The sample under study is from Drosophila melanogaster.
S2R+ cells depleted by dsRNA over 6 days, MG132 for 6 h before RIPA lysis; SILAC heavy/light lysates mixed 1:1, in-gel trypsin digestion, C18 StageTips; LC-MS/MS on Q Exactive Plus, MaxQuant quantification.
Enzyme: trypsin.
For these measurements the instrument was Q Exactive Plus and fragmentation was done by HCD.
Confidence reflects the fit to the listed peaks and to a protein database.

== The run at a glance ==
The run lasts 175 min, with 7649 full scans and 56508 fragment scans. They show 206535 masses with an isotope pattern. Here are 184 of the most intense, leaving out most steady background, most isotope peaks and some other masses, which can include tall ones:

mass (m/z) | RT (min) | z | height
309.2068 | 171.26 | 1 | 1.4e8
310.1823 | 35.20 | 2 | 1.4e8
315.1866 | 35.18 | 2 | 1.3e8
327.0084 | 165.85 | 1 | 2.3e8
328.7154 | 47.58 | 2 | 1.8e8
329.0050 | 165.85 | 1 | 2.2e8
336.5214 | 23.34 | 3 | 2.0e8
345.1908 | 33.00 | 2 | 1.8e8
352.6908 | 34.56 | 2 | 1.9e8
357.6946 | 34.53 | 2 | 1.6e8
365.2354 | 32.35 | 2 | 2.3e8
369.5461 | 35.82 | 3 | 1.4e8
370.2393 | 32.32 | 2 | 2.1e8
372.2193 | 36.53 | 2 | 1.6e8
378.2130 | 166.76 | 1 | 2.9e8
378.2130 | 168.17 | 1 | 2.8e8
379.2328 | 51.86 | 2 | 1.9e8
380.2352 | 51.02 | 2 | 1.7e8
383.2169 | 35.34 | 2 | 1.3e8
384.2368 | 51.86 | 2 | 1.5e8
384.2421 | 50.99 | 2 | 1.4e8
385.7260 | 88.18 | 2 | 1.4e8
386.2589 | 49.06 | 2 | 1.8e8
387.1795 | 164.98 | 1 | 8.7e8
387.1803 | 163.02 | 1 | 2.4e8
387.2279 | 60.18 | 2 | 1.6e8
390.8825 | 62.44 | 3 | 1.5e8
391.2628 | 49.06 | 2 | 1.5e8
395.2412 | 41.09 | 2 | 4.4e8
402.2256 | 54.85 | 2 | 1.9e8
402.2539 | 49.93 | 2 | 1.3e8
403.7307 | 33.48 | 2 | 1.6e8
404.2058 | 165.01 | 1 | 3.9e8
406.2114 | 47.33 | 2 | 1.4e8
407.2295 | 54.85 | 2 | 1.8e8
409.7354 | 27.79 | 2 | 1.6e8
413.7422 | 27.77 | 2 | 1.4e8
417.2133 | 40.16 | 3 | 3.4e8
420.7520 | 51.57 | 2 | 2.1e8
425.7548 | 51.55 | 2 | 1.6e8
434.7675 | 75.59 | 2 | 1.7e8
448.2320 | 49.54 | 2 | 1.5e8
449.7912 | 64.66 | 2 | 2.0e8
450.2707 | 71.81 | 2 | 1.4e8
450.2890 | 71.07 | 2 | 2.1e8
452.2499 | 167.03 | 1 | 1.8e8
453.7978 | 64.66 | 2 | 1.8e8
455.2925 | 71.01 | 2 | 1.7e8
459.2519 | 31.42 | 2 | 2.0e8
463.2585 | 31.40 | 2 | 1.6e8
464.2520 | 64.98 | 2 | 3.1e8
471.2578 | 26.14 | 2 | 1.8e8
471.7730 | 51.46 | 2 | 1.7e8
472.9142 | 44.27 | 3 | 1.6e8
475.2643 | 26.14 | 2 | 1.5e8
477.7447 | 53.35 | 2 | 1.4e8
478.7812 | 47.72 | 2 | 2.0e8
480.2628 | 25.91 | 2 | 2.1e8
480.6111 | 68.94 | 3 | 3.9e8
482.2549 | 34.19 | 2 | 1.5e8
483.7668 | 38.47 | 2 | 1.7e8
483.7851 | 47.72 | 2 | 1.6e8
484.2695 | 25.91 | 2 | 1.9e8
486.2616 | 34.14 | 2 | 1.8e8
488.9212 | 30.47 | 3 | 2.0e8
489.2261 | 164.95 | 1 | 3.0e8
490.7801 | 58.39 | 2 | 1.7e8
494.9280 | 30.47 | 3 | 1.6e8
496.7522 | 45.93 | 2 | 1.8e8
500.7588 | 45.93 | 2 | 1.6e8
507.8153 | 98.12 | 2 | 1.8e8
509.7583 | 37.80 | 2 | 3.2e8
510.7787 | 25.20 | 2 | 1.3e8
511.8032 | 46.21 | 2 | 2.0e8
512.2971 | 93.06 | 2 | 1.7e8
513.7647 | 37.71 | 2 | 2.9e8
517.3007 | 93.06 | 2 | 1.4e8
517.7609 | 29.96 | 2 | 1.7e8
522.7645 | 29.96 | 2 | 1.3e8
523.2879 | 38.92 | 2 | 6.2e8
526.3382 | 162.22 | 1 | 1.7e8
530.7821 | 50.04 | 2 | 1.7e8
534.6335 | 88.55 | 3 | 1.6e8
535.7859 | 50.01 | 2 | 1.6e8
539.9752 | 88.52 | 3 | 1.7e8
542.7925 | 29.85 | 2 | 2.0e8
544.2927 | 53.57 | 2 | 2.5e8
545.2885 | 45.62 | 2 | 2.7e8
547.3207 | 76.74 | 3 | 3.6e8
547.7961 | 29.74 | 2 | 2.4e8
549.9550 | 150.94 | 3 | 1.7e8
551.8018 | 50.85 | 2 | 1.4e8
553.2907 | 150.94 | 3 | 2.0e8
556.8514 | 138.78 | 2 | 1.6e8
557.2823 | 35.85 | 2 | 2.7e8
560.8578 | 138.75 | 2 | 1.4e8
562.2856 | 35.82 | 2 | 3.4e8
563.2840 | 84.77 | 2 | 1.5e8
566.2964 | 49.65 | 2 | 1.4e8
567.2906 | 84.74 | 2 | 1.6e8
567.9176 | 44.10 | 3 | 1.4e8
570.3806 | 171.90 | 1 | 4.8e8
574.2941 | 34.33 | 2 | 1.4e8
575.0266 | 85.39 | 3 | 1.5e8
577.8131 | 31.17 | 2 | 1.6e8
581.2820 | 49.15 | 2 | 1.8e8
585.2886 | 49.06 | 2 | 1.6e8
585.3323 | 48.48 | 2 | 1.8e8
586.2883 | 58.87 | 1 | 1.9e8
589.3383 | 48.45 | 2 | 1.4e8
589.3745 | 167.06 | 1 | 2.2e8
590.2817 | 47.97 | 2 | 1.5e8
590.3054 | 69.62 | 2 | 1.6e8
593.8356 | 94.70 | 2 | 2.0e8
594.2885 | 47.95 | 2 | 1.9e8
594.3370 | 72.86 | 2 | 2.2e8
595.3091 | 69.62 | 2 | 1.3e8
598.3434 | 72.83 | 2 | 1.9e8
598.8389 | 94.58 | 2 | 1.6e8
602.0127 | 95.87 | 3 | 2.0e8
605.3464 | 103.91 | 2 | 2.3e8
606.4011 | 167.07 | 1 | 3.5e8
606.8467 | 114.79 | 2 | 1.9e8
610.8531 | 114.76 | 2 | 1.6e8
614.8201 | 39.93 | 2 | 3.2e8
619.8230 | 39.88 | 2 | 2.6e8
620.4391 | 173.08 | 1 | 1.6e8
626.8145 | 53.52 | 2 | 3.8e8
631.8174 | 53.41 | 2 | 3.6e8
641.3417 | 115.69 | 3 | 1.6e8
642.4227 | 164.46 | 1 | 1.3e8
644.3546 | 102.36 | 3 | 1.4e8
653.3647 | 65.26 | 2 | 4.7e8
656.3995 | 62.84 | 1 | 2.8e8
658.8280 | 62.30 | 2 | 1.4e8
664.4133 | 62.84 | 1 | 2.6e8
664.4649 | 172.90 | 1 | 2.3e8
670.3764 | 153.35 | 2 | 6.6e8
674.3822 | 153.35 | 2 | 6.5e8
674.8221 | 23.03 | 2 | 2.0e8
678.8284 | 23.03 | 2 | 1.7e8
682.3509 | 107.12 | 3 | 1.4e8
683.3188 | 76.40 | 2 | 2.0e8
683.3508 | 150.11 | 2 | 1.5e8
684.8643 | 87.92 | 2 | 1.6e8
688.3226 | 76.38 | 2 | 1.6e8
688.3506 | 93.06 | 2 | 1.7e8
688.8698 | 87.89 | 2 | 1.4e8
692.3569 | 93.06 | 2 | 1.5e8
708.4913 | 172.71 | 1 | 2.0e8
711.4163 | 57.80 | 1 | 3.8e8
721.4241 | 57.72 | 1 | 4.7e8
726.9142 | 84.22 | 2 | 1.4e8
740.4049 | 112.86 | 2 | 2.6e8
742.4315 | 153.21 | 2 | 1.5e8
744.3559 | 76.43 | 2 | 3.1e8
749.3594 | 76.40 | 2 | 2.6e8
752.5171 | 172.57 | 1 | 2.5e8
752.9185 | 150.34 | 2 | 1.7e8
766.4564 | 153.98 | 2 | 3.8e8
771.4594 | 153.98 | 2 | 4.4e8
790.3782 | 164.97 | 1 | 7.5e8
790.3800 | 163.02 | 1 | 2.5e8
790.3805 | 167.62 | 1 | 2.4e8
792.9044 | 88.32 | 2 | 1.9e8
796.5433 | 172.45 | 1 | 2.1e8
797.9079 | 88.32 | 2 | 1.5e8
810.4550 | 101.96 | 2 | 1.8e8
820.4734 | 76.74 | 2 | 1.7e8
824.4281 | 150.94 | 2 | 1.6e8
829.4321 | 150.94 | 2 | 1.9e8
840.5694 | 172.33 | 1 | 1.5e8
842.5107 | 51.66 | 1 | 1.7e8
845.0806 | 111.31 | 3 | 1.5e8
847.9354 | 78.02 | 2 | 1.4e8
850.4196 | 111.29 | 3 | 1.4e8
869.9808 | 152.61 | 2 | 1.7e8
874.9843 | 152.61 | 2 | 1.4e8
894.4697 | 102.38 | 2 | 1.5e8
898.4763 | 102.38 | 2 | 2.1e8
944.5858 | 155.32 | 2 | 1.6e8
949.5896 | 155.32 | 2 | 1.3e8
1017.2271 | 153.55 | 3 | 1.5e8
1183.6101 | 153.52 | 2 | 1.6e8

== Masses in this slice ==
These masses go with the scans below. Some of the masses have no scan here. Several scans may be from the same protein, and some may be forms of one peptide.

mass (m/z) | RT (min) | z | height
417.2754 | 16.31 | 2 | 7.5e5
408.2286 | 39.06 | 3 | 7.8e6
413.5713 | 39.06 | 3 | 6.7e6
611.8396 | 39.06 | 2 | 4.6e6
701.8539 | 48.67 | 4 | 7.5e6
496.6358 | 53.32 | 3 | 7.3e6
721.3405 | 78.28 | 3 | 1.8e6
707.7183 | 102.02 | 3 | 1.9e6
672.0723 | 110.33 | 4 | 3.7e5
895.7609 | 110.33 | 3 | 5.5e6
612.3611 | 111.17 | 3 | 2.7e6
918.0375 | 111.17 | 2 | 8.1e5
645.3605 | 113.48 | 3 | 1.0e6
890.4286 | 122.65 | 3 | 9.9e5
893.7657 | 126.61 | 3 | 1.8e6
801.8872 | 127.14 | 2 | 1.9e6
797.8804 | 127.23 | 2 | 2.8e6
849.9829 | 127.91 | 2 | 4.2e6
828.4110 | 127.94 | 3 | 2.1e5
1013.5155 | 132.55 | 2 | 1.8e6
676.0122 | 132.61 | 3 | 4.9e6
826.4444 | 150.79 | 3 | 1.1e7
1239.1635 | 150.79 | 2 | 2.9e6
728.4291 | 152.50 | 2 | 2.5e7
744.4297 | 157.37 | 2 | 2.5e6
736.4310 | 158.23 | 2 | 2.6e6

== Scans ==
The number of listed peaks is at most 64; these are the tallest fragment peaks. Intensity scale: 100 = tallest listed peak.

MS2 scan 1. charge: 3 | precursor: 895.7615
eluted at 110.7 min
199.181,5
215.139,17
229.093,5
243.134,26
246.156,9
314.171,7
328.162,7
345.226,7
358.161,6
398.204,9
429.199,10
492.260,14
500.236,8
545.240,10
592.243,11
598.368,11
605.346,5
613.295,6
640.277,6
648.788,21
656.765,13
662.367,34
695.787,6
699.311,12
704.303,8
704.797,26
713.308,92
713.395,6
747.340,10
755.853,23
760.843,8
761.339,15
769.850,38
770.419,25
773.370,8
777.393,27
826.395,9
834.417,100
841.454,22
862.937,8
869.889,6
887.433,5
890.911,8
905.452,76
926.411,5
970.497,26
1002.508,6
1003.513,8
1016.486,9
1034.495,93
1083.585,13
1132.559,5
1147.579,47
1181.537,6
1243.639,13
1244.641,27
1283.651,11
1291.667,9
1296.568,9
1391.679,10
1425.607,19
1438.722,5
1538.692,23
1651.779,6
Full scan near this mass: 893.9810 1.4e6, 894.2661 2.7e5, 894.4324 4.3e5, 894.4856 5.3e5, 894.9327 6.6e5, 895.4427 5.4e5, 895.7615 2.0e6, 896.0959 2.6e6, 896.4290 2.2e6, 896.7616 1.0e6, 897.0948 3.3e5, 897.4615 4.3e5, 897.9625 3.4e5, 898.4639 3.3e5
Fragment annotation:
a2: 215.139
b2: 243.134
y2: 246.156
internal-IEA: 314.171
y3: 345.226
internal-LDE: 358.161
y4: 492.260
y6-CH4SO: 598.368
y5: 605.346
b5: 613.295
b11-NH3++: 640.277
b11++: 648.788
y6: 662.367
b12-H2O++: 704.303
b12-NH3++: 704.797
b12++: 713.308
y7-CH4SO: 713.395
b13-H2O++: 760.843
b13-NH3++: 761.339
b13++: 769.850
y8-CH4SO: 770.419
y7: 777.393
b14++: 826.395
y8: 834.417
y9-CH4SO: 841.454
y9-H2O: 887.433
b15++: 890.911
y9: 905.452
y10-CH4SO: 970.497
y10-H2O: 1016.486
y10: 1034.495
y11-CH4SO: 1083.585
y11: 1147.579
b10: 1181.537
y12-NH3: 1243.639
b11: 1296.568
b12: 1425.607
b13: 1538.692
b14: 1651.779
Best candidate: IENQQGM(+15.99)HNLDEIIEAGDGIM(+15.99)VAR
Chance of being right: 0.99

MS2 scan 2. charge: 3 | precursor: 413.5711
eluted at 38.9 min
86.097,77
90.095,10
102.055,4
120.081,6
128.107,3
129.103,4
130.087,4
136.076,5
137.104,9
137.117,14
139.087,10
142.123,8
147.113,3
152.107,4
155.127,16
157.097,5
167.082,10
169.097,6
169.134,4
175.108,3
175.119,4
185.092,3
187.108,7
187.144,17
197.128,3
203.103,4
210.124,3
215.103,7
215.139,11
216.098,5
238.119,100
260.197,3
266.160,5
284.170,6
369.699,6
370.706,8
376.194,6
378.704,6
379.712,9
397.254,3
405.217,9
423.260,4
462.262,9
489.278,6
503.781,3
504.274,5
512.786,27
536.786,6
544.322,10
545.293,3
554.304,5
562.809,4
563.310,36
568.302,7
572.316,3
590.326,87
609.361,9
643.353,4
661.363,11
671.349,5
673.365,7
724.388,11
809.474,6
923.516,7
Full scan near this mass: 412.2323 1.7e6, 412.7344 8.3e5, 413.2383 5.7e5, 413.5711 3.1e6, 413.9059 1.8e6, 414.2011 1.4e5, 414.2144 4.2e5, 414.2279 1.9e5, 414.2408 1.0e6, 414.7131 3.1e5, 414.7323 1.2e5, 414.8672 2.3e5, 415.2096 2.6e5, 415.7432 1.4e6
Fragment annotation:
immonium L/I: 86.097
immonium E: 102.055
immonium F: 120.081
y1-H2O: 137.117
y1: 155.127
a2: 187.144
b2-H2O: 197.128
b2: 215.139
y2-H2O: 266.160
y2: 284.170
y3: 397.254
y7++: 462.262
y8-H2O++: 503.781
y8-NH3++: 504.274
y8++: 512.786
y4: 544.322
y9-H2O++: 554.304
y9++: 563.310
y5: 673.365
y6: 809.474
y7: 923.516
Best candidate: LTTNK(+8.01)EFLEK(+8.01)
Chance of being right: 0.99

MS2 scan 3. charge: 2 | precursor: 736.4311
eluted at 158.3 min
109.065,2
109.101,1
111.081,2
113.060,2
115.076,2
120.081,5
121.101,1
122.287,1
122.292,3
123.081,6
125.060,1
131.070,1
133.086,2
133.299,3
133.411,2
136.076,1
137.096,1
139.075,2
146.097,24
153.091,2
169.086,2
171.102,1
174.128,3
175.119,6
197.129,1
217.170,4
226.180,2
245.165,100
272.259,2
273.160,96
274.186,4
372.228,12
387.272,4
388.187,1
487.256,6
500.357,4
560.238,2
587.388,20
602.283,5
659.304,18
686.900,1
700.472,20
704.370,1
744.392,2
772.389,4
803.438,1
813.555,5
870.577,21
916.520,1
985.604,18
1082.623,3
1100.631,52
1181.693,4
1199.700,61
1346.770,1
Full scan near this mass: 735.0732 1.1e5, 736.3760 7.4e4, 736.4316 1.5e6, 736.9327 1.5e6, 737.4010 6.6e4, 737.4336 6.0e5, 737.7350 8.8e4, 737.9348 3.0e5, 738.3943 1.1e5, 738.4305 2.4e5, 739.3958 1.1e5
Fragment annotation:
immonium F: 120.081
y1: 175.119
a2: 245.165
b2: 273.160
y2: 274.186
b3: 372.228
y3: 387.272
b4: 487.256
y4: 500.357
y5: 587.388
b5: 602.283
b6: 659.304
y6: 700.472
a7: 744.392
b7: 772.389
y7: 813.555
y8: 870.577
y9: 985.604
y10-H2O: 1082.623
y10: 1100.631
y11-H2O: 1181.693
y11: 1199.700
y12: 1346.770
Best candidate: (+26.02)-VFVDDGLISLIVR
Chance of being right: 0.85

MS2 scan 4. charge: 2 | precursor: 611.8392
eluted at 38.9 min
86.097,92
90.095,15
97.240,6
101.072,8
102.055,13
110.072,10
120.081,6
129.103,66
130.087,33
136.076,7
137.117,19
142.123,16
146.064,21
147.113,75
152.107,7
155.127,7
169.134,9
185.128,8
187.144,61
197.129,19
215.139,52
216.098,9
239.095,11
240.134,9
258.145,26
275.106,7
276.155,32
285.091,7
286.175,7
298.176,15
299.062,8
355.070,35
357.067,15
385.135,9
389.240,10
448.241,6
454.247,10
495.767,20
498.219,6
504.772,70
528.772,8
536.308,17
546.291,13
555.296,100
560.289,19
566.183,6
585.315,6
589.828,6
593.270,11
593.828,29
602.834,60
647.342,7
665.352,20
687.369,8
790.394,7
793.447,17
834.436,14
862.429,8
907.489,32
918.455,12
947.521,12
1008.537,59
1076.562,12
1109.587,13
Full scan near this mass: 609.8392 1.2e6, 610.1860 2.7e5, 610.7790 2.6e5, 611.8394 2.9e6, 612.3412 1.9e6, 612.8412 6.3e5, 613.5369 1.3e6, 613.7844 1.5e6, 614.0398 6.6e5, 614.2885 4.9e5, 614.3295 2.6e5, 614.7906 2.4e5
Relative to scan 2, the neutral mass is about 16.03 Da lighter. Shared peaks include scan 2's b2. Moved by the same mass, divided by the ion's charge: that scan's y6 to 793.447, y7 to 907.489, y7++ to 454.247, y8++ to 504.772, y9++ to 555.296.
Fragment annotation:
immonium L/I: 86.097
immonium E: 102.055
immonium F: 120.081
y1-H2O: 129.103
y1-NH3: 130.087
y1: 147.113
a2: 187.144
b2-H2O: 197.129
b2: 215.139
internal-TN: 216.098
y2-H2O: 258.145
y2: 276.155
b3-H2O: 298.176
y3: 389.240
y7++: 454.247
y8-H2O++: 495.767
y8++: 504.772
y4: 536.308
y9-H2O++: 546.291
y9++: 555.296
prec-H2O++: 602.834
y5-H2O: 647.342
y5: 665.352
b6: 687.369
y6: 793.447
b7: 834.436
y7: 907.489
b8: 947.521
y8: 1008.537
b9: 1076.562
y9: 1109.587
Best candidate: LTTNKEFLEK
Chance of being right: 0.99

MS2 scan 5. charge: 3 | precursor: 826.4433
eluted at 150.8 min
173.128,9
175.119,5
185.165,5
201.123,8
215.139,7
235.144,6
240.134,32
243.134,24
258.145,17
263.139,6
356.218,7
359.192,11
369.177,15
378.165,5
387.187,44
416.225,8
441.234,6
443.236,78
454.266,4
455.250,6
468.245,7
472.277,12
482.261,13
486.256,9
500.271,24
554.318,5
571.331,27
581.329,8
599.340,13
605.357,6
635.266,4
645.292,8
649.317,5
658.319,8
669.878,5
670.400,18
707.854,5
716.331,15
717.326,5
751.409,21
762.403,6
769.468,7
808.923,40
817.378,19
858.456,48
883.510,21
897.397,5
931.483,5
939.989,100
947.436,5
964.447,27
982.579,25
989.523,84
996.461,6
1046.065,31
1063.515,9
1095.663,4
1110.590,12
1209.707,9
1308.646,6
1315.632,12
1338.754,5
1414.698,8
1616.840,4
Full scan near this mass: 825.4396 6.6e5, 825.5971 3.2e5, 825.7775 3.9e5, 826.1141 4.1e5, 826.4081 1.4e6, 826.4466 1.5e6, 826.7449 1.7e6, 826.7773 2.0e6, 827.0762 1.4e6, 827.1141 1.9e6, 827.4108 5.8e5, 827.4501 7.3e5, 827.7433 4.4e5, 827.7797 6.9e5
Fragment annotation:
y1: 175.119
internal-LE-CO: 215.139
internal-VY-CO: 235.144
b3-H2O: 240.134
internal-LE: 243.134
b3: 258.145
internal-VY: 263.139
internal-LEI: 356.218
a4: 359.192
b4-H2O: 369.177
internal-YVD: 378.165
b4: 387.187
y4: 443.236
a5: 472.277
b5-H2O: 482.261
b5: 500.271
y5: 571.331
b6-H2O: 581.329
b6: 599.340
y11++: 605.357
y12++: 669.878
y6: 670.400
y13++: 751.409
b7: 762.403
y7: 769.468
y14++: 808.923
y15++: 858.456
y8: 883.510
y16-NH3++: 931.483
y16++: 939.989
y9: 982.579
y17++: 989.523
y18++: 1046.065
y10: 1095.663
y19++: 1110.590
y11: 1209.707
y12: 1338.754
y14: 1616.840
Best candidate: GSLEIVYVDYENIVNVVKPGNR
Chance of being right: 0.99
Apparently also in the isolation window: SLGISPFHEFAEVVFTANDSGPR, charge 3, m/z 826.41; its peaks: b2 201.123, y4 416.225, y6 645.292, y7 716.331, y8 817.378, y9 964.447, y10 1063.515, b12 1315.632, b13 1414.698

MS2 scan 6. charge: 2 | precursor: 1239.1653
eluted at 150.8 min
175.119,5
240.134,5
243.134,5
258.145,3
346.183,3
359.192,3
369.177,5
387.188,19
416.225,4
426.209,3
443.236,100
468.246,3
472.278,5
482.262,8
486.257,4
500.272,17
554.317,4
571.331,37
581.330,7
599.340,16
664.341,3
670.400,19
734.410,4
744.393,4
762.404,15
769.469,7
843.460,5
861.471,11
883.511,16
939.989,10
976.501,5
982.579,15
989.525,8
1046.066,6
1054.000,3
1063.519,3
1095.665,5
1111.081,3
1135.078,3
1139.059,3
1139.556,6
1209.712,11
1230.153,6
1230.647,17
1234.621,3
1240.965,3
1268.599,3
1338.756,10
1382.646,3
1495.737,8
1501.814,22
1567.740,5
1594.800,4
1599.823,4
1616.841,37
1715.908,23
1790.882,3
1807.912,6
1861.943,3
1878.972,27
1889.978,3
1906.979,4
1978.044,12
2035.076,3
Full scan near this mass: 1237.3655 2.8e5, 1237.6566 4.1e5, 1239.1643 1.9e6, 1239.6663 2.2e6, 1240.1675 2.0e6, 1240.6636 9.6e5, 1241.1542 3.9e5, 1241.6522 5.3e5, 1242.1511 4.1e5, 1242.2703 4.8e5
Same neutral mass as scan 5, in a different charge state and at about the same time. The peaks in common include that scan's y9, y10, y11, y12, y14, y16++, y17++ and y18++.
Fragment annotation:
y1: 175.119
b3-H2O: 240.134
internal-LE: 243.134
b3: 258.145
y3: 346.183
a4: 359.192
b4-H2O: 369.177
b4: 387.188
y4-NH3: 426.209
y4: 443.236
a5: 472.278
b5-H2O: 482.262
b5: 500.272
y5: 571.331
b6-H2O: 581.330
b6: 599.340
y6: 670.400
a7: 734.410
b7-H2O: 744.393
b7: 762.404
y7: 769.469
b8-H2O: 843.460
b8: 861.471
y8: 883.511
y16++: 939.989
b9: 976.501
y9: 982.579
y17++: 989.525
y18++: 1046.066
y10: 1095.665
b10: 1139.556
y11: 1209.712
prec-H2O++: 1230.153
prec-NH3++: 1230.647
b11: 1268.599
y12: 1338.756
b12: 1382.646
b13: 1495.737
y13: 1501.814
b14: 1594.800
y14-NH3: 1599.823
y14: 1616.841
y15: 1715.908
b16-NH3: 1790.882
b16: 1807.912
y16-NH3: 1861.943
y16: 1878.972
b17: 1906.979
y17: 1978.044
b18: 2035.076
Best candidate: GSLEIVYVDYENIVNVVKPGNR
Chance of being right: 0.99

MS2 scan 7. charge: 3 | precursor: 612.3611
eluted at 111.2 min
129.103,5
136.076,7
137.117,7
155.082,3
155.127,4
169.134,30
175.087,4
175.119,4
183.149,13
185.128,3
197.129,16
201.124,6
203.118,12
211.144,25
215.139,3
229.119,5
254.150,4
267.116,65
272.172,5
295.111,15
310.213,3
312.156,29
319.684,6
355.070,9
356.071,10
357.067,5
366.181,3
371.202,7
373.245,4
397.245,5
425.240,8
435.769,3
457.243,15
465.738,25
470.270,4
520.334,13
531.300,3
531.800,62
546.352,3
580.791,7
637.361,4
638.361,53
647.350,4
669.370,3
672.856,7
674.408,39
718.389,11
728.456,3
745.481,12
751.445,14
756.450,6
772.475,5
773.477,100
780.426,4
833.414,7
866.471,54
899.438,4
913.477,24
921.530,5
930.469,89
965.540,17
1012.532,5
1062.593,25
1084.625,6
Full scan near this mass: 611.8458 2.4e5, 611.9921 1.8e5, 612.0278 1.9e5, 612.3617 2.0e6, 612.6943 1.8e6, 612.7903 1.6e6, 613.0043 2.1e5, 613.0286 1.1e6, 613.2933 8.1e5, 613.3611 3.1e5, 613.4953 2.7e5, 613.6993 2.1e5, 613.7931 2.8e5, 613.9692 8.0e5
Fragment annotation:
y1-H2O: 137.117
internal-PG: 155.082
y1: 155.127
internal-VP-CO: 169.134
internal-LP-CO: 183.149
internal-VP: 197.129
internal-DL-CO: 201.124
internal-LP: 211.144
internal-DL: 229.119
internal-PGV: 254.150
internal-PVD: 312.156
y6++: 319.684
y3: 371.202
internal-PVDL: 425.240
b9++: 435.769
y4: 470.270
b5: 520.334
y10++: 531.800
y6: 638.361
b7: 674.408
a8: 745.481
y7: 751.445
b8-NH3: 756.450
b8: 773.477
y8: 866.471
y9: 965.540
y10: 1062.593
b11: 1084.625
Best candidate: K(+8.01)GVNLPGVPVDLPAVSEK(+8.01)
Chance of being right: 0.99

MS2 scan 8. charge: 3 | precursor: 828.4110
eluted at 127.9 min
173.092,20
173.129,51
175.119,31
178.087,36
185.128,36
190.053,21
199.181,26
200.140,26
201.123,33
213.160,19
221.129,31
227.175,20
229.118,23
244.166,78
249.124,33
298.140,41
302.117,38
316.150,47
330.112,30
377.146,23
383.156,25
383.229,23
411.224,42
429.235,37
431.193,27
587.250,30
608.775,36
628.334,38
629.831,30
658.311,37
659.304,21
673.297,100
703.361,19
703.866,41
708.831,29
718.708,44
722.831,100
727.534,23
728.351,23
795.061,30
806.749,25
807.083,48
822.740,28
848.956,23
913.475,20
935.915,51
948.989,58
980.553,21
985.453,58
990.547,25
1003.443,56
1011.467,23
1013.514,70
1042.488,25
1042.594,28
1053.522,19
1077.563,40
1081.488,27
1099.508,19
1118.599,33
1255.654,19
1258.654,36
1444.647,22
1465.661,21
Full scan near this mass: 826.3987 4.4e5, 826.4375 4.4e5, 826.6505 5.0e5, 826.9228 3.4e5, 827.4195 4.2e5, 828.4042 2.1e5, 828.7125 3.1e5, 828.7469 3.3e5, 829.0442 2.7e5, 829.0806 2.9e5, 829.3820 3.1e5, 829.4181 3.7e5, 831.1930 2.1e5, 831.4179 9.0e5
Fragment annotation:
y1: 175.119
a2: 302.117
b2: 330.112
internal-FND: 377.146
b4: 587.250
y10++: 628.334
y18+++: 718.708
prec-NH3+++: 822.740
y14++: 848.956
y15++: 913.475
y16++: 948.989
y8: 990.547
y17++: 1013.514
b9: 1042.488
y18++: 1077.563
y9: 1118.599
y10: 1255.654
Best candidate: TC(+125.05)KEAEAALWHQNLFNDLVR
Chance of being right: 0.99

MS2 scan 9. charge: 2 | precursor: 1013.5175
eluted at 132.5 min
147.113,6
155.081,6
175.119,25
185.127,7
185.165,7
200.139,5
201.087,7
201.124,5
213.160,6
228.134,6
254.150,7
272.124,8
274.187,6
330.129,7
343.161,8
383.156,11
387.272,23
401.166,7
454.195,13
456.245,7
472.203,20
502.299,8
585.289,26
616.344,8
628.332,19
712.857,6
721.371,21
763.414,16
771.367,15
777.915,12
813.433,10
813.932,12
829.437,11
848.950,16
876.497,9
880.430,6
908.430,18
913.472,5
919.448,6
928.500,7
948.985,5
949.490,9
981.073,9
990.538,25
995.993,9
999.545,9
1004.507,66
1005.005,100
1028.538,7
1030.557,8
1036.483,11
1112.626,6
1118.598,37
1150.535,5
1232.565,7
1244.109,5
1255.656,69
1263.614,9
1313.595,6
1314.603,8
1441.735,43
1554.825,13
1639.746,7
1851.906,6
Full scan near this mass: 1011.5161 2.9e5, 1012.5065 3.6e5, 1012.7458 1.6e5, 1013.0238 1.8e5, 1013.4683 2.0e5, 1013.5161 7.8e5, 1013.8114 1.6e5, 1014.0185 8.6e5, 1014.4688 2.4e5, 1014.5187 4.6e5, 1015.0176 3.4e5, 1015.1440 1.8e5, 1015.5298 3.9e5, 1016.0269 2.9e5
Relative to scan 8, this peptide measures about 457.19 Da lighter. The peaks in common include that scan's y1, y8, y9, y10, y10++, y14++, y15++ and y16++. Shifted by that mass: that scan's b9 to 585.289 (b6 here).
Fragment annotation:
y1: 175.119
internal-AL: 185.127
internal-LV-CO: 185.165
internal-NL-CO: 200.139
b2: 201.087
internal-LV: 213.160
internal-NL: 228.134
internal-AEA: 272.124
y2: 274.187
b3: 330.129
internal-NDL: 343.161
b4-H2O: 383.156
y3: 387.272
b4: 401.166
b5-H2O: 454.195
b5: 472.203
y4: 502.299
b6: 585.289
y5: 616.344
y10++: 628.332
y11-NH3++: 712.857
y11++: 721.371
y6: 763.414
b7: 771.367
y12++: 777.915
y13++: 813.433
y13++ M+1: 813.932
y14++: 848.950
y7: 876.497
a8: 880.430
b8: 908.430
y15++: 913.472
y16++: 948.985
y16++ M+1: 949.490
y8: 990.538
prec-H2O++: 1004.507
prec-NH3++: 1005.005
b9: 1036.483
y9: 1118.598
b10: 1150.535
y10: 1255.656
b11: 1263.614
y11: 1441.735
y12: 1554.825
b14: 1639.746
b16: 1851.906
Best candidate: EAEAALWHQNLFNDLVR
Chance of being right: 0.99

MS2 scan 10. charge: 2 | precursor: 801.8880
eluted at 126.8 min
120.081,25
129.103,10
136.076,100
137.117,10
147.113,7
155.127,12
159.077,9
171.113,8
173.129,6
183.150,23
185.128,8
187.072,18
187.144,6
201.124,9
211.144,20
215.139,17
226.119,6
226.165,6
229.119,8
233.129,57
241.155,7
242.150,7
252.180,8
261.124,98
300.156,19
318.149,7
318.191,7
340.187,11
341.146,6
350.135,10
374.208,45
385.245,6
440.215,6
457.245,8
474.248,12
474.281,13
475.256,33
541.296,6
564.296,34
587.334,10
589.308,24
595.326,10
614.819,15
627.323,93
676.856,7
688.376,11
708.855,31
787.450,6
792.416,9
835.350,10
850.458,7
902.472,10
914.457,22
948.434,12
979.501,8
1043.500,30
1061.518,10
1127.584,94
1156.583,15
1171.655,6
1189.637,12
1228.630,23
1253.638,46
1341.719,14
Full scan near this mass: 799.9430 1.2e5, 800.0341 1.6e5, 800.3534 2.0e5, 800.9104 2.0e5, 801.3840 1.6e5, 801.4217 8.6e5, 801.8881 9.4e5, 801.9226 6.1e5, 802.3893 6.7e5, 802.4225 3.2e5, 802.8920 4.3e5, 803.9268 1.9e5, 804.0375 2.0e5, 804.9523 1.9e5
Fragment annotation:
immonium Y: 136.076
y1-H2O: 137.117
y1: 155.127
a2: 159.077
b2: 187.072
y2: 226.165
internal-PLE: 340.187
b3: 350.135
internal-YPL: 374.208
y4: 474.248
y5: 587.334
y10-CH4SO++: 595.326
y10++: 627.323
y11-CH4SO++: 676.856
y11++: 708.855
y7-CH4SO: 850.458
y7: 914.457
y8-CH4SO: 979.501
y8: 1043.500
y9: 1156.583
y10-CH4SO: 1189.637
y10: 1253.638
Best candidate: GEYPLEC(+125.05)VLTM(+15.99)AK(+8.01)
Chance of being right: 0.99

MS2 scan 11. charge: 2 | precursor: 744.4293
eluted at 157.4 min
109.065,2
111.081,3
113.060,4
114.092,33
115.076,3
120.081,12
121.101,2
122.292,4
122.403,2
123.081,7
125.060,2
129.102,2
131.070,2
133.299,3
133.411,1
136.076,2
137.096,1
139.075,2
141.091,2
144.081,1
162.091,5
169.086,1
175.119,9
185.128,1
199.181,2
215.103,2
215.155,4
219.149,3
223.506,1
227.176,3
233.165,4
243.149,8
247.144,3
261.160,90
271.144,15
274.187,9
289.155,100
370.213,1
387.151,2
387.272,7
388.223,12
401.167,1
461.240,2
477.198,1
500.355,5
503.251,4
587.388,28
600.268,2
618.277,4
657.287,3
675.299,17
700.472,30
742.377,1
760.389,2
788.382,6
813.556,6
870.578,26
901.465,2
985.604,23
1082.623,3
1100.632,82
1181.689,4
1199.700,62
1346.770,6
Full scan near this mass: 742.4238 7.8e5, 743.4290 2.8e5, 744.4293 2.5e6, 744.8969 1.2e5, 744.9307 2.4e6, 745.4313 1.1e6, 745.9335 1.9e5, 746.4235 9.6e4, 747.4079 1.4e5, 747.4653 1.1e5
Compared with scan 3, this peptide measures about 16.00 Da heavier. The peaks in common include scan 3's y5, y6, y7, y8, y9, y10, y11 and y12. Shifted by that mass: that scan's b2 to 289.155, b3 to 388.223, b4 to 503.251, b5 to 618.277, b6 to 675.299.
Fragment annotation:
a1: 114.092
immonium F: 120.081
y1: 175.119
internal-LI-CO: 199.181
internal-VD: 215.103
internal-FV-CO: 219.149
internal-LI: 227.176
internal-FV: 247.144
a2: 261.160
b2-H2O: 271.144
y2: 274.187
b2: 289.155
b3-H2O: 370.213
internal-VDDG: 387.151
y3: 387.272
b3: 388.223
internal-DDGL: 401.167
internal-FVDD: 477.198
y4: 500.355
b4: 503.251
y5: 587.388
b5-H2O: 600.268
b5: 618.277
b6-H2O: 657.287
b6: 675.299
y6: 700.472
a7: 760.389
b7: 788.382
y7: 813.556
y8: 870.578
b8: 901.465
y9: 985.604
y10-H2O: 1082.623
y10: 1100.632
y11-H2O: 1181.689
y11: 1199.700
y12: 1346.770
Best candidate: (+42.01)-VFVDDGLISLIVR
Chance of being right: 0.75

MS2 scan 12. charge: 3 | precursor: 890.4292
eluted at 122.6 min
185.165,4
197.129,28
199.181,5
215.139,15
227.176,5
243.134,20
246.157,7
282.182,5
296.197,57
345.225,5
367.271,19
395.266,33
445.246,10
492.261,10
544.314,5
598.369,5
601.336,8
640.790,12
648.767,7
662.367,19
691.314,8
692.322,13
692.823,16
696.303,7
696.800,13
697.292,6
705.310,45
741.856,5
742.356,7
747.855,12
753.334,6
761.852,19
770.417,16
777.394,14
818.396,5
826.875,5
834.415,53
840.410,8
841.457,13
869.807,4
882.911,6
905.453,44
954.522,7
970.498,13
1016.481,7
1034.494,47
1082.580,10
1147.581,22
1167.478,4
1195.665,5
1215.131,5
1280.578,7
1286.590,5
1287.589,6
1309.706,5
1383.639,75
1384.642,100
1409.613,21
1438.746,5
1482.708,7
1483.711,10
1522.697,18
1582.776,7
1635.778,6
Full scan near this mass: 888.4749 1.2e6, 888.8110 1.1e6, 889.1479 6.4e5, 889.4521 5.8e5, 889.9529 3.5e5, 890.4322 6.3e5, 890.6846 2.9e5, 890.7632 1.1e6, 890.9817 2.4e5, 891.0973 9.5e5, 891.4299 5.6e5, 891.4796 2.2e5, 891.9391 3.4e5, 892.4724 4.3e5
Relative to scan 1, this peptide measures about 16.00 Da lighter. Shared peaks include scan 1's y3, y4, y6, y7, y8, y9, y10 and y11. Shifted by that mass, divided by the ion's charge: that scan's b11 to 1280.578, b11++ to 640.790, b12 to 1409.613, b12++ to 705.310, b13 to 1522.697.
Fragment annotation:
internal-II-CO: 199.181
a2: 215.139
internal-II: 227.176
b2: 243.134
y2: 246.157
y3: 345.225
y4: 492.261
y6-CH4SO: 598.369
b11++: 640.790
y6: 662.367
b12-H2O++: 696.303
b12-NH3++: 696.800
b12++: 705.310
b13-NH3++: 753.334
b13++: 761.852
y8-CH4SO: 770.417
y7: 777.394
b14++: 818.396
y8: 834.415
y9-CH4SO: 841.457
b15++: 882.911
y9: 905.453
y10-CH4SO: 970.498
y10-H2O: 1016.481
y10: 1034.494
y11: 1147.581
b11: 1280.578
b12: 1409.613
b13: 1522.697
b14: 1635.778
Best candidate: IENQQGMHNLDEIIEAGDGIM(+15.99)VAR
Chance of being right: 0.99

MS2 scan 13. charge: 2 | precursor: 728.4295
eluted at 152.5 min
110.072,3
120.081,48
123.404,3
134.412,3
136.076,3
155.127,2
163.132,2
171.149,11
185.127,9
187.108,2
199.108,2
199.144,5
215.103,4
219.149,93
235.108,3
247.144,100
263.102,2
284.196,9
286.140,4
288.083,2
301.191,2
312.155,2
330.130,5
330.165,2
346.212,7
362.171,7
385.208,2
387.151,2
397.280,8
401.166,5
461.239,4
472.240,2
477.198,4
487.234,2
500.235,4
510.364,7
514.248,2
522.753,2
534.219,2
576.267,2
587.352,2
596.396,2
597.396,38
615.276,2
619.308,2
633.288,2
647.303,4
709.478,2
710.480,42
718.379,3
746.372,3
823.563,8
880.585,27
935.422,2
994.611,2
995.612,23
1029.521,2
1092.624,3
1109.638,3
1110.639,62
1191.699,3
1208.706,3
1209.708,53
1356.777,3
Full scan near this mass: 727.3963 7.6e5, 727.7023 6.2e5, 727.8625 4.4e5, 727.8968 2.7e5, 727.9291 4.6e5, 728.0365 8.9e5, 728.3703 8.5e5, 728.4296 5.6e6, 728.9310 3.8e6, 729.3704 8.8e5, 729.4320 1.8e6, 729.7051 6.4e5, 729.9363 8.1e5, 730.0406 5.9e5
Fragment annotation:
immonium F: 120.081
y1: 185.127
internal-VD-CO: 187.108
internal-VD: 215.103
a2: 219.149
b2: 247.144
y2: 284.196
internal-DGL: 286.140
internal-DDG: 288.083
internal-VDD: 330.130
b3: 346.212
internal-FVD: 362.171
internal-VDDG: 387.151
y3: 397.280
internal-DDGL: 401.166
b4: 461.239
internal-FVDD: 477.198
y4: 510.364
b5: 576.267
y5: 597.396
b6-H2O: 615.276
b6: 633.288
y6: 710.480
a7: 718.379
b7: 746.372
y7: 823.563
y8: 880.585
y9: 995.612
y10-H2O: 1092.624
y10: 1110.639
y11-H2O: 1191.699
y11: 1209.708
y12: 1356.777
Best candidate: VFVDDGLISLIVR(+10.01)
Chance of being right: 0.99

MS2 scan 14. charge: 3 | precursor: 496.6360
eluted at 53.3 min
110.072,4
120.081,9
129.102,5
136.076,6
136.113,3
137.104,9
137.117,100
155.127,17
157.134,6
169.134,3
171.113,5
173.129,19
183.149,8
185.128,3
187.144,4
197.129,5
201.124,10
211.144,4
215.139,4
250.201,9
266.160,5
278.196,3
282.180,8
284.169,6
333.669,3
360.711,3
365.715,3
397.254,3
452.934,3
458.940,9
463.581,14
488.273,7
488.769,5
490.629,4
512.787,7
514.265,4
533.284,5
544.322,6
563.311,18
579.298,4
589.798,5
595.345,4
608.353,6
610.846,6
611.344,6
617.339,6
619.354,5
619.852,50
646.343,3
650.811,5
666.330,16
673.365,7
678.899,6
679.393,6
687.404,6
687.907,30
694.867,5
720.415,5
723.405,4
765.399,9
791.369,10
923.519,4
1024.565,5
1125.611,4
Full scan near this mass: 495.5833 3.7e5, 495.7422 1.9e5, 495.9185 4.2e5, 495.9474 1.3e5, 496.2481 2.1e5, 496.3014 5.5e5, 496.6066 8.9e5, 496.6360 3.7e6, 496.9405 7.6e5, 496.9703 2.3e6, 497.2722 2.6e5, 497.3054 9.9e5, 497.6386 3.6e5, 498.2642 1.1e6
Relative to scan 2, this peptide measures about 249.19 Da heavier. The peaks in common include that scan's y1, y2, y3, y4, y5, y7, y8++ and y9++.
Fragment annotation:
immonium F: 120.081
y1-H2O: 137.117
y1: 155.127
b2: 250.201
y2-H2O: 266.160
y2: 284.169
y3: 397.254
y11+++: 458.940
prec-H2O+++: 490.629
y8++: 512.787
y4: 544.322
y9++: 563.311
y10-H2O++: 610.846
y10-NH3++: 611.344
y10++: 619.852
y5: 673.365
y11-H2O++: 678.899
y11-NH3++: 679.393
y11++: 687.907
y7: 923.519
y8: 1024.565
y9: 1125.611
Best candidate: IK(+8.01)LTTNK(+8.01)EFLEK(+8.01)
Chance of being right: 0.99

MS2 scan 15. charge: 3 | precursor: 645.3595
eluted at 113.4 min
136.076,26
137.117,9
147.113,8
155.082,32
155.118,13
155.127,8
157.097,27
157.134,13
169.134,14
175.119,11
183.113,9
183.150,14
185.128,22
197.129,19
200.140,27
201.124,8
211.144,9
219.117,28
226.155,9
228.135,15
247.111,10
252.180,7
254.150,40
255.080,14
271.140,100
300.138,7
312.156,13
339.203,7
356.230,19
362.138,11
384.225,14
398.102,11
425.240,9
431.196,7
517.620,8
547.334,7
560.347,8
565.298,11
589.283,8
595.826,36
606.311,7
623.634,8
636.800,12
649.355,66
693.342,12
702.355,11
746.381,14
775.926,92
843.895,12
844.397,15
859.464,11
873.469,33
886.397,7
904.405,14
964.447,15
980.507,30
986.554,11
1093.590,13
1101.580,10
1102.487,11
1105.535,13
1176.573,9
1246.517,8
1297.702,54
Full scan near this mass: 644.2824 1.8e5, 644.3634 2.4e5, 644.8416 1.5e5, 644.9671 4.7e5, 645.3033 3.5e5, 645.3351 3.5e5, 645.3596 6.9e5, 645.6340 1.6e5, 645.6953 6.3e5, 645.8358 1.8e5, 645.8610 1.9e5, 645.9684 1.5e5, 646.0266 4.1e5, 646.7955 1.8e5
Fragment annotation:
y1: 147.113
b2: 157.097
internal-PGV: 254.150
b3: 271.140
internal-PVD: 312.156
a4: 356.230
b4: 384.225
internal-PVDL: 425.240
internal-PGVPVD: 565.298
y5-NH3: 589.283
y5: 606.311
y12++: 649.355
y15++: 775.926
y8: 873.469
y9: 986.554
y10: 1101.580
y12: 1297.702
Best candidate: GVNLPGVPVDLPAVSEKDK
Chance of being right: 0.99

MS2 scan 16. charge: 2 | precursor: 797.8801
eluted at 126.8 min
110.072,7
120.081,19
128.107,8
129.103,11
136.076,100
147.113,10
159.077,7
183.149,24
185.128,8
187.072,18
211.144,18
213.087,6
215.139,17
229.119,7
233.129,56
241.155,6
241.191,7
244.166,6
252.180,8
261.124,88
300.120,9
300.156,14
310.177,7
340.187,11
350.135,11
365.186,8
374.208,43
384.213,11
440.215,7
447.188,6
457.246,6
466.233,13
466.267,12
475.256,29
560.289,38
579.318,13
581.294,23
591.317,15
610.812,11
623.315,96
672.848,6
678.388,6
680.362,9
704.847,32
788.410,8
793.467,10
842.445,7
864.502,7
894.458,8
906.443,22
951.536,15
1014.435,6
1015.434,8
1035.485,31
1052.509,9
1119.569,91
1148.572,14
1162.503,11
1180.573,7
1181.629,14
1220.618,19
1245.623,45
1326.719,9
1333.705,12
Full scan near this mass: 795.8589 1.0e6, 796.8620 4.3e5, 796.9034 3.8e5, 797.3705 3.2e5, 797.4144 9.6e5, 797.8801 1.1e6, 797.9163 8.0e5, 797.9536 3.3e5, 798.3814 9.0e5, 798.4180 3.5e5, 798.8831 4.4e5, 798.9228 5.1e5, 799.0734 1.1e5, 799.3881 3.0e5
Relative to scan 10, this peptide measures about 8.02 Da lighter. Recurring here: that scan's b2 and b3. Moved by the same mass: that scan's y1 to 147.113, y4 to 466.233, y5 to 579.318, y7 to 906.443, y8 to 1035.485.
Fragment annotation:
y1-H2O: 129.103
immonium Y: 136.076
y1: 147.113
a2: 159.077
b2: 187.072
internal-PLE: 340.187
b3: 350.135
y3: 365.186
internal-YPL: 374.208
b4: 447.188
y4: 466.233
y5: 579.318
y10-CH4SO++: 591.317
y10++: 623.315
y11-CH4SO++: 672.848
y6: 678.388
y11++: 704.847
y7-CH4SO: 842.445
y7: 906.443
y8: 1035.485
y9: 1148.572
y10-CH4SO: 1181.629
y10: 1245.623
Best candidate: GEYPLEC(+125.05)VLTM(+15.99)AK
Chance of being right: 0.99

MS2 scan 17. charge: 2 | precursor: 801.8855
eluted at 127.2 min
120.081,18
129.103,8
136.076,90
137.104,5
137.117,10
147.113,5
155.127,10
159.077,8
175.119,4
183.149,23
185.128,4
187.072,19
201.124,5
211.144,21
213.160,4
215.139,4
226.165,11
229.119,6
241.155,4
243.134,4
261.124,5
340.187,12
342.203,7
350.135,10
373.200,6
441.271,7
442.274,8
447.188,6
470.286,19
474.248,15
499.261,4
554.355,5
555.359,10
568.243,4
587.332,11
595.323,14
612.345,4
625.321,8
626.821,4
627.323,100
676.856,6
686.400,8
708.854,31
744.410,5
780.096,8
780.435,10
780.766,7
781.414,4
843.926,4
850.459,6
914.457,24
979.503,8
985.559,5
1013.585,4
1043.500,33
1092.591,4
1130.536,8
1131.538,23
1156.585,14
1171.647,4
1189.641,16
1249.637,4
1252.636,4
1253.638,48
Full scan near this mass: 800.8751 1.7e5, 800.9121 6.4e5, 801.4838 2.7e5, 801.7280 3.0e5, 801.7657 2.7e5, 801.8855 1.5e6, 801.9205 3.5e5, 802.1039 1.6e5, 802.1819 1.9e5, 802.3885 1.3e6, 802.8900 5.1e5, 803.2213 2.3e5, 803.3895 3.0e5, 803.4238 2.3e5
The same precursor as scan 10 and at about the same time. The peaks in common include scan 10's y4, y5, y7, y8, y9, y10, y10++ and y11++.
Fragment annotation:
immonium Y: 136.076
y1-H2O: 137.117
y1: 155.127
a2: 159.077
internal-PL-CO: 183.149
b2: 187.072
internal-PL: 211.144
internal-VL: 213.160
internal-LT: 215.139
y2: 226.165
internal-LE: 243.134
internal-YP: 261.124
internal-PLE: 340.187
b3: 350.135
y3: 373.200
b4: 447.188
y4: 474.248
internal-PLEC(+125.05): 568.243
y5: 587.332
y10-CH4SO++: 595.323
y10++: 627.323
y11-CH4SO++: 676.856
y6: 686.400
y11++: 708.854
y7-CH4SO: 850.459
y7: 914.457
y8-CH4SO: 979.503
y8: 1043.500
y9-CH4SO: 1092.591
y9: 1156.585
y10-CH4SO: 1189.641
y10: 1253.638
Best candidate: GEYPLEC(+125.05)VLTM(+15.99)AK(+8.01)
Chance of being right: 0.99

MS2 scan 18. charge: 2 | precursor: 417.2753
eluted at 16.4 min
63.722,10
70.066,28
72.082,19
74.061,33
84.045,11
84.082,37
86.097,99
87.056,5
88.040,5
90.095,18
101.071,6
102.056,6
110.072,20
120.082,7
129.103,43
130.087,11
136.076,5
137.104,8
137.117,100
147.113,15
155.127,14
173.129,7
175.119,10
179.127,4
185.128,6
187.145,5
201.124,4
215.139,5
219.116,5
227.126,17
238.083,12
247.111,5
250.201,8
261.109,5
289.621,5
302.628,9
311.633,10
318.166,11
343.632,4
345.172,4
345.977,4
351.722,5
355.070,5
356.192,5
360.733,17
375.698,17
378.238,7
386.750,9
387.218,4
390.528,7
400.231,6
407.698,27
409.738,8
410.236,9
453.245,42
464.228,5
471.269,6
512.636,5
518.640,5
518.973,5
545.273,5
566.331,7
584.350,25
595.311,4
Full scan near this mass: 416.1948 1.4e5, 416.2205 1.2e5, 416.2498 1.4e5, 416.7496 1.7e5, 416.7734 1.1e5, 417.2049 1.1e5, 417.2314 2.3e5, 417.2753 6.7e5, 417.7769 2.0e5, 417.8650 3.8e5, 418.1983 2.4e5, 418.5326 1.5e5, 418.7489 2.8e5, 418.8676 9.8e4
Against scan 14, the neutral mass is about 654.35 Da lighter. The peaks in common include that scan's b2 and y1. Moved by the same mass, divided by the ion's charge: scan 14's y9 to 471.269 (y4 here), y11++ to 360.733 (y6++ here).
Fragment annotation:
immonium T: 74.061
immonium L/I: 86.097
immonium N: 87.056
y1-H2O: 137.117
y1: 155.127
b2: 250.201
y6++: 360.733
y4: 471.269
y5: 584.350
Best candidate: IK(+8.01)LTTNK(+8.01)
Chance of being right: 0.55

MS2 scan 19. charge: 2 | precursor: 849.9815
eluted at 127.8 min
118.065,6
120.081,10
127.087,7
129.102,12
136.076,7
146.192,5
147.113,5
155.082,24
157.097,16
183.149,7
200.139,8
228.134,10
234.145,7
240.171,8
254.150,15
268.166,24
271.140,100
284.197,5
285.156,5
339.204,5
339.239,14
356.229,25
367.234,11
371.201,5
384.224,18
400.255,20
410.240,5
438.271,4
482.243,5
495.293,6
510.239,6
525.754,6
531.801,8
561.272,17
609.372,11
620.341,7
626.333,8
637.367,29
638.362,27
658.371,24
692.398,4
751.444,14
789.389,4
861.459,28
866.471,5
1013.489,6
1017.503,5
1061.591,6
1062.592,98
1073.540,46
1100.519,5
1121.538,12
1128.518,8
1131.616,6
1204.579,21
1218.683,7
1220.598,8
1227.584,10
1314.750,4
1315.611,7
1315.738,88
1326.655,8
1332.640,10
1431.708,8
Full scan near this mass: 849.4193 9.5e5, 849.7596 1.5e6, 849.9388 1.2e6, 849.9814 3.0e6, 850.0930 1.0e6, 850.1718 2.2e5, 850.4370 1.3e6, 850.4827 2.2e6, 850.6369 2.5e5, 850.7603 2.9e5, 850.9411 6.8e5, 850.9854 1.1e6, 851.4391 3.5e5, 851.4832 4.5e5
Relative to scan 7, this peptide measures about 136.11 Da lighter. Recurring here: that scan's y3, y6, y7, y8, y10 and y10++. Moved by the same mass: scan 7's b5 to 384.224 (b4 here), b8 to 637.367 (b7 here).
Fragment annotation:
internal-PG-CO: 127.087
a2: 129.102
internal-PG: 155.082
b2: 157.097
internal-NL-CO: 200.139
internal-NL: 228.134
internal-PGV: 254.150
internal-LPG: 268.166
b3: 271.140
a4: 356.229
internal-LPGV: 367.234
y3: 371.201
b4: 384.224
y10++: 531.801
a7: 609.372
b7-NH3: 620.341
b7: 637.367
y6: 638.362
y13++: 658.371
y7: 751.444
y8: 866.471
b11: 1061.591
y10: 1062.592
y12: 1218.683
y13: 1315.738
Best candidate: GVNLPGVPVDLPAVSEK(+8.01)
Chance of being right: 0.99

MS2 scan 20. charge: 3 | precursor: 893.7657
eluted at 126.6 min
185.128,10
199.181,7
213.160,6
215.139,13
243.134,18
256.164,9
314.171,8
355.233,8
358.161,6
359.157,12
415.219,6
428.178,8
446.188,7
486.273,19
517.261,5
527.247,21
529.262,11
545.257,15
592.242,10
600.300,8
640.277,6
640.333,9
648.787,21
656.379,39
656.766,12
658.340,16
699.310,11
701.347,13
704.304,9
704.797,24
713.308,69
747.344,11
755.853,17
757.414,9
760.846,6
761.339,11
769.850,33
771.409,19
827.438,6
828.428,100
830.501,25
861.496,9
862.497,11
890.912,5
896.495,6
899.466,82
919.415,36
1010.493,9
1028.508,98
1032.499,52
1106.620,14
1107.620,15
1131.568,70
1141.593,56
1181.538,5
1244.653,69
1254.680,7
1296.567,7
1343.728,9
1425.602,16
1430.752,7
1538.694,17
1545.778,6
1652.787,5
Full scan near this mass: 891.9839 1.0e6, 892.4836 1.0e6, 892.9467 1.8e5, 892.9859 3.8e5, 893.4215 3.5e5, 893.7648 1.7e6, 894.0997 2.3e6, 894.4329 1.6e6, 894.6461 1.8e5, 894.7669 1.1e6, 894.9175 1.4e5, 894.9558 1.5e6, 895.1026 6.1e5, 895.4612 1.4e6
Compared with scan 1, the neutral mass is about 5.99 Da lighter. Shared peaks include scan 1's b10, b11, b11++, b12, b12++, b13, b13++ and b15++. Moved by the same mass: that scan's y4 to 486.273, y6 to 656.379, y7 to 771.409, y8 to 828.428, y9 to 899.466.
Fragment annotation:
y1: 185.128
a2: 215.139
b2: 243.134
y2: 256.164
internal-IEA: 314.171
y3: 355.233
internal-LDE: 358.161
y4: 486.273
b11-NH3++: 640.277
b11++: 648.787
y6: 656.379
b12-H2O++: 704.304
b12-NH3++: 704.797
b12++: 713.308
b13-H2O++: 760.846
b13-NH3++: 761.339
b13++: 769.850
y7: 771.409
y8: 828.428
b15++: 890.912
y9: 899.466
y10-H2O: 1010.493
y10: 1028.508
y11: 1141.593
b10: 1181.538
y12: 1254.680
b11: 1296.567
b12: 1425.602
b13: 1538.694
Best candidate: IENQQGM(+15.99)HNLDEIIEAGDGIMVAR(+10.01)
Chance of being right: 0.98

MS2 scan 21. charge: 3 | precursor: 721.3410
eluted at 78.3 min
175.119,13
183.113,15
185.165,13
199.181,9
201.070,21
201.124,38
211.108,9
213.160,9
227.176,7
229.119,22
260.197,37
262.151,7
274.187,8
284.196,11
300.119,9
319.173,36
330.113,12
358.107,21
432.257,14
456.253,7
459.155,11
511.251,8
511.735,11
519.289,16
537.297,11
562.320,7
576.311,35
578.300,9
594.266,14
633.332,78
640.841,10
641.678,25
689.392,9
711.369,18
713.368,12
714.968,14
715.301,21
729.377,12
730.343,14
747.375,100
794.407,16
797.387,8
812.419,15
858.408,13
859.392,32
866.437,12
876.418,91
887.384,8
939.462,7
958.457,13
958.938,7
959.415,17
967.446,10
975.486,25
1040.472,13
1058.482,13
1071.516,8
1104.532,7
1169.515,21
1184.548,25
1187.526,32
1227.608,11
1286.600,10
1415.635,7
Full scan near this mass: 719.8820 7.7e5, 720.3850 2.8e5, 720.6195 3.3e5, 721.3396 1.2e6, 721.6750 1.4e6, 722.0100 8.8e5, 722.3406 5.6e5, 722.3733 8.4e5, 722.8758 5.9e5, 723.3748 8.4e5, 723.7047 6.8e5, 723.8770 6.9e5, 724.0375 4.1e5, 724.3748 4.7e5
Fragment annotation:
y1: 175.119
a2: 201.124
b2-H2O: 211.108
b2: 229.119
y2: 262.151
y3: 319.173
internal-TC(+125.05): 330.113
internal-C(+125.05)E: 358.107
y4: 432.257
internal-TC(+125.05)E: 459.155
b5-H2O: 511.251
y5: 519.289
y6: 576.311
b10++: 594.266
y7: 633.332
b7-H2O: 711.369
b7: 729.377
y8-NH3: 730.343
y8: 747.375
b8-H2O: 812.419
y9-H2O: 858.408
y9-NH3: 859.392
y9: 876.418
y10-NH3: 958.457
y18-NH3++: 958.938
y18++: 967.446
y10: 975.486
b9-H2O: 1040.472
b9: 1058.482
y11: 1104.532
b10-H2O: 1169.515
b10: 1187.526
b11: 1286.600
b12: 1415.635
Best candidate: EVGKDSLTC(+125.05)EVENGGSLGSR
Chance of being right: 0.99

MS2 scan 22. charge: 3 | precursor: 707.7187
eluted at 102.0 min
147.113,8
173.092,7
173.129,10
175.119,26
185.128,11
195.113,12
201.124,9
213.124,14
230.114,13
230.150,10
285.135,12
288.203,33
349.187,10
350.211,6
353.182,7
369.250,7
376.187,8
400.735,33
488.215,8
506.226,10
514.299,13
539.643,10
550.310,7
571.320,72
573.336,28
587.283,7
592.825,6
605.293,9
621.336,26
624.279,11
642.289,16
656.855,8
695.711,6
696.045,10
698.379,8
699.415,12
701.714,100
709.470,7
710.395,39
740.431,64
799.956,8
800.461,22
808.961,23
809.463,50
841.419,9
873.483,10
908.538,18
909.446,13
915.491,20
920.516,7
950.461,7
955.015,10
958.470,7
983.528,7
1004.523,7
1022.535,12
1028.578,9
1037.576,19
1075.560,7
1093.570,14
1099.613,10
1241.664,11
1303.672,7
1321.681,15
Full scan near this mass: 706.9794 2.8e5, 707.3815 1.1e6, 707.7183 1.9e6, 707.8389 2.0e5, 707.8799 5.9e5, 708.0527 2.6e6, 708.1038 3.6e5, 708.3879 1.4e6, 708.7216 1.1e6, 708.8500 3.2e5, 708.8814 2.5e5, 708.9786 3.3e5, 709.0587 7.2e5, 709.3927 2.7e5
Fragment annotation:
y1: 175.119
a2: 185.128
b2-H2O: 195.113
b2: 213.124
internal-TK: 230.150
y2: 288.203
y6++: 350.211
internal-AIAL: 369.250
b3: 376.187
y7++: 400.735
y4: 514.299
y10++: 550.310
y5: 571.320
b5-H2O: 624.279
b5: 642.289
y6: 699.415
prec-H2O+++: 701.714
y14++: 740.431
y15-H2O++: 799.956
y7: 800.461
y15++: 808.961
y16++: 873.483
b8: 909.446
y8: 915.491
y17++: 955.015
y18++: 983.528
b9-H2O: 1004.523
b9: 1022.535
y9: 1028.578
b10-H2O: 1075.560
b10: 1093.570
y10: 1099.613
b12-H2O: 1303.672
b12: 1321.681
Best candidate: (+42.01)-LGYEHPVAIALDTKGPEIR
Chance of being right: 0.80

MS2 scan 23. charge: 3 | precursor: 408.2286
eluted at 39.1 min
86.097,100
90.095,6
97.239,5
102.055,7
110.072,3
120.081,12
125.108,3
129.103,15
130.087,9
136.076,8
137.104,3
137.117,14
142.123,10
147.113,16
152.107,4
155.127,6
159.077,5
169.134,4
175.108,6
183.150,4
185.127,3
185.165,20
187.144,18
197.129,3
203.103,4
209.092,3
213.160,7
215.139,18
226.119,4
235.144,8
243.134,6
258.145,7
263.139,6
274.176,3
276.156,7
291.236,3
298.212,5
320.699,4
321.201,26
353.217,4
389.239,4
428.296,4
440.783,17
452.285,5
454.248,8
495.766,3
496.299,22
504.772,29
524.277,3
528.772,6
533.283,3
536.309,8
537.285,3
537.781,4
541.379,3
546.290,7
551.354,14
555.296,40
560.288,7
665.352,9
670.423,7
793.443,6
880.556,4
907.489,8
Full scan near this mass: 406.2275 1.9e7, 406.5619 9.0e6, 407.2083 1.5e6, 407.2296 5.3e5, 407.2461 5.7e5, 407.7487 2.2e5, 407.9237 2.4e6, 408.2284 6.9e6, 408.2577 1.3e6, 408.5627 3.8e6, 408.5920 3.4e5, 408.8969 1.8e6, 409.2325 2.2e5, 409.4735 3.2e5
Same neutral mass as scan 4, in a different charge state and at about the same time. Recurring here: that scan's y3, y4, y5, y6, y7, y7++, y8++ and y9++.
Fragment annotation:
immonium L/I: 86.097
immonium E: 102.055
immonium F: 120.081
y1-H2O: 129.103
y1-NH3: 130.087
y1: 147.113
internal-TT-CO: 175.108
a2: 187.144
b2-H2O: 197.129
internal-TT: 203.103
b2: 215.139
internal-LE: 243.134
y2-H2O: 258.145
y2: 276.156
y3: 389.239
y7++: 454.248
y8-H2O++: 495.766
y8++: 504.772
y4: 536.309
y9-H2O++: 546.290
y9++: 555.296
y5: 665.352
y6: 793.443
y7: 907.489
Best candidate: LTTNKEFLEK
Chance of being right: 0.99

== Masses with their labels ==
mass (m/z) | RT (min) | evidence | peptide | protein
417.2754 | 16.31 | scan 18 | IK(+8.01)LTTNK(+8.01) (uncertain) | Pyk, if the peptide is right
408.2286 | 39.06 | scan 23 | LTTNKEFLEK | Pyk
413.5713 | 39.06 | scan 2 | LTTNK(+8.01)EFLEK(+8.01) | Pyk
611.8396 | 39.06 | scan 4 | LTTNKEFLEK | Pyk
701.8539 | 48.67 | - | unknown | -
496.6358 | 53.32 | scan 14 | IK(+8.01)LTTNK(+8.01)EFLEK(+8.01) | Pyk
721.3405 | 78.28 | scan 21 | EVGKDSLTC(+125.05)EVENGGSLGSR | Pyk
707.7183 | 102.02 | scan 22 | (+42.01)-LGYEHPVAIALDTKGPEIR (uncertain) | Pyk, if the peptide is right
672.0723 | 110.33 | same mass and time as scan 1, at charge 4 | IENQQGM(+15.99)HNLDEIIEAGDGIM(+15.99)VAR | Pyk
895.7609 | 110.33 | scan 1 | IENQQGM(+15.99)HNLDEIIEAGDGIM(+15.99)VAR | Pyk
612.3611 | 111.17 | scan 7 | K(+8.01)GVNLPGVPVDLPAVSEK(+8.01) | Pyk
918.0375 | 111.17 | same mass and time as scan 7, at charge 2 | K(+8.01)GVNLPGVPVDLPAVSEK(+8.01) | Pyk
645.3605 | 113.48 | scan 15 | GVNLPGVPVDLPAVSEKDK | Pyk
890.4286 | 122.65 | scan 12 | IENQQGMHNLDEIIEAGDGIM(+15.99)VAR | Pyk
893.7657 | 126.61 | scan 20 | IENQQGM(+15.99)HNLDEIIEAGDGIMVAR(+10.01) | Pyk
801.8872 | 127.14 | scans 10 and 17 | GEYPLEC(+125.05)VLTM(+15.99)AK(+8.01) | Pyk
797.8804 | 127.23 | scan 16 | GEYPLEC(+125.05)VLTM(+15.99)AK | Pyk
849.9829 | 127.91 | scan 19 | GVNLPGVPVDLPAVSEK(+8.01) | Pyk
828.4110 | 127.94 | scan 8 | TC(+125.05)KEAEAALWHQNLFNDLVR | Pyk
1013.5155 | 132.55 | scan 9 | EAEAALWHQNLFNDLVR | Pyk
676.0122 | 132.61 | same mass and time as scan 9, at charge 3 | EAEAALWHQNLFNDLVR | Pyk
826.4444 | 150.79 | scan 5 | GSLEIVYVDYENIVNVVKPGNR | Pyk
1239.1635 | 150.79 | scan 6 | GSLEIVYVDYENIVNVVKPGNR | Pyk
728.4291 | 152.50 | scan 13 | VFVDDGLISLIVR(+10.01) | Pyk
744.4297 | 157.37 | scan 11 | (+42.01)-VFVDDGLISLIVR (uncertain) | Pyk, if the peptide is right
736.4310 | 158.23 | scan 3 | (+26.02)-VFVDDGLISLIVR | Pyk

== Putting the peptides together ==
- Scans 1, 2, 3, 4, 5, 6, 7, 8, 9, 10, 12, 13, 14, 15, 16, 17, 19, 20, 21 and 23: 12 peptides of Pyruvate kinase (Pyk, O62619). These scans cover residues 143-229, 274-297 and 371-403 of its 533 residues. Scans 11, 18 and 22 may belong here too.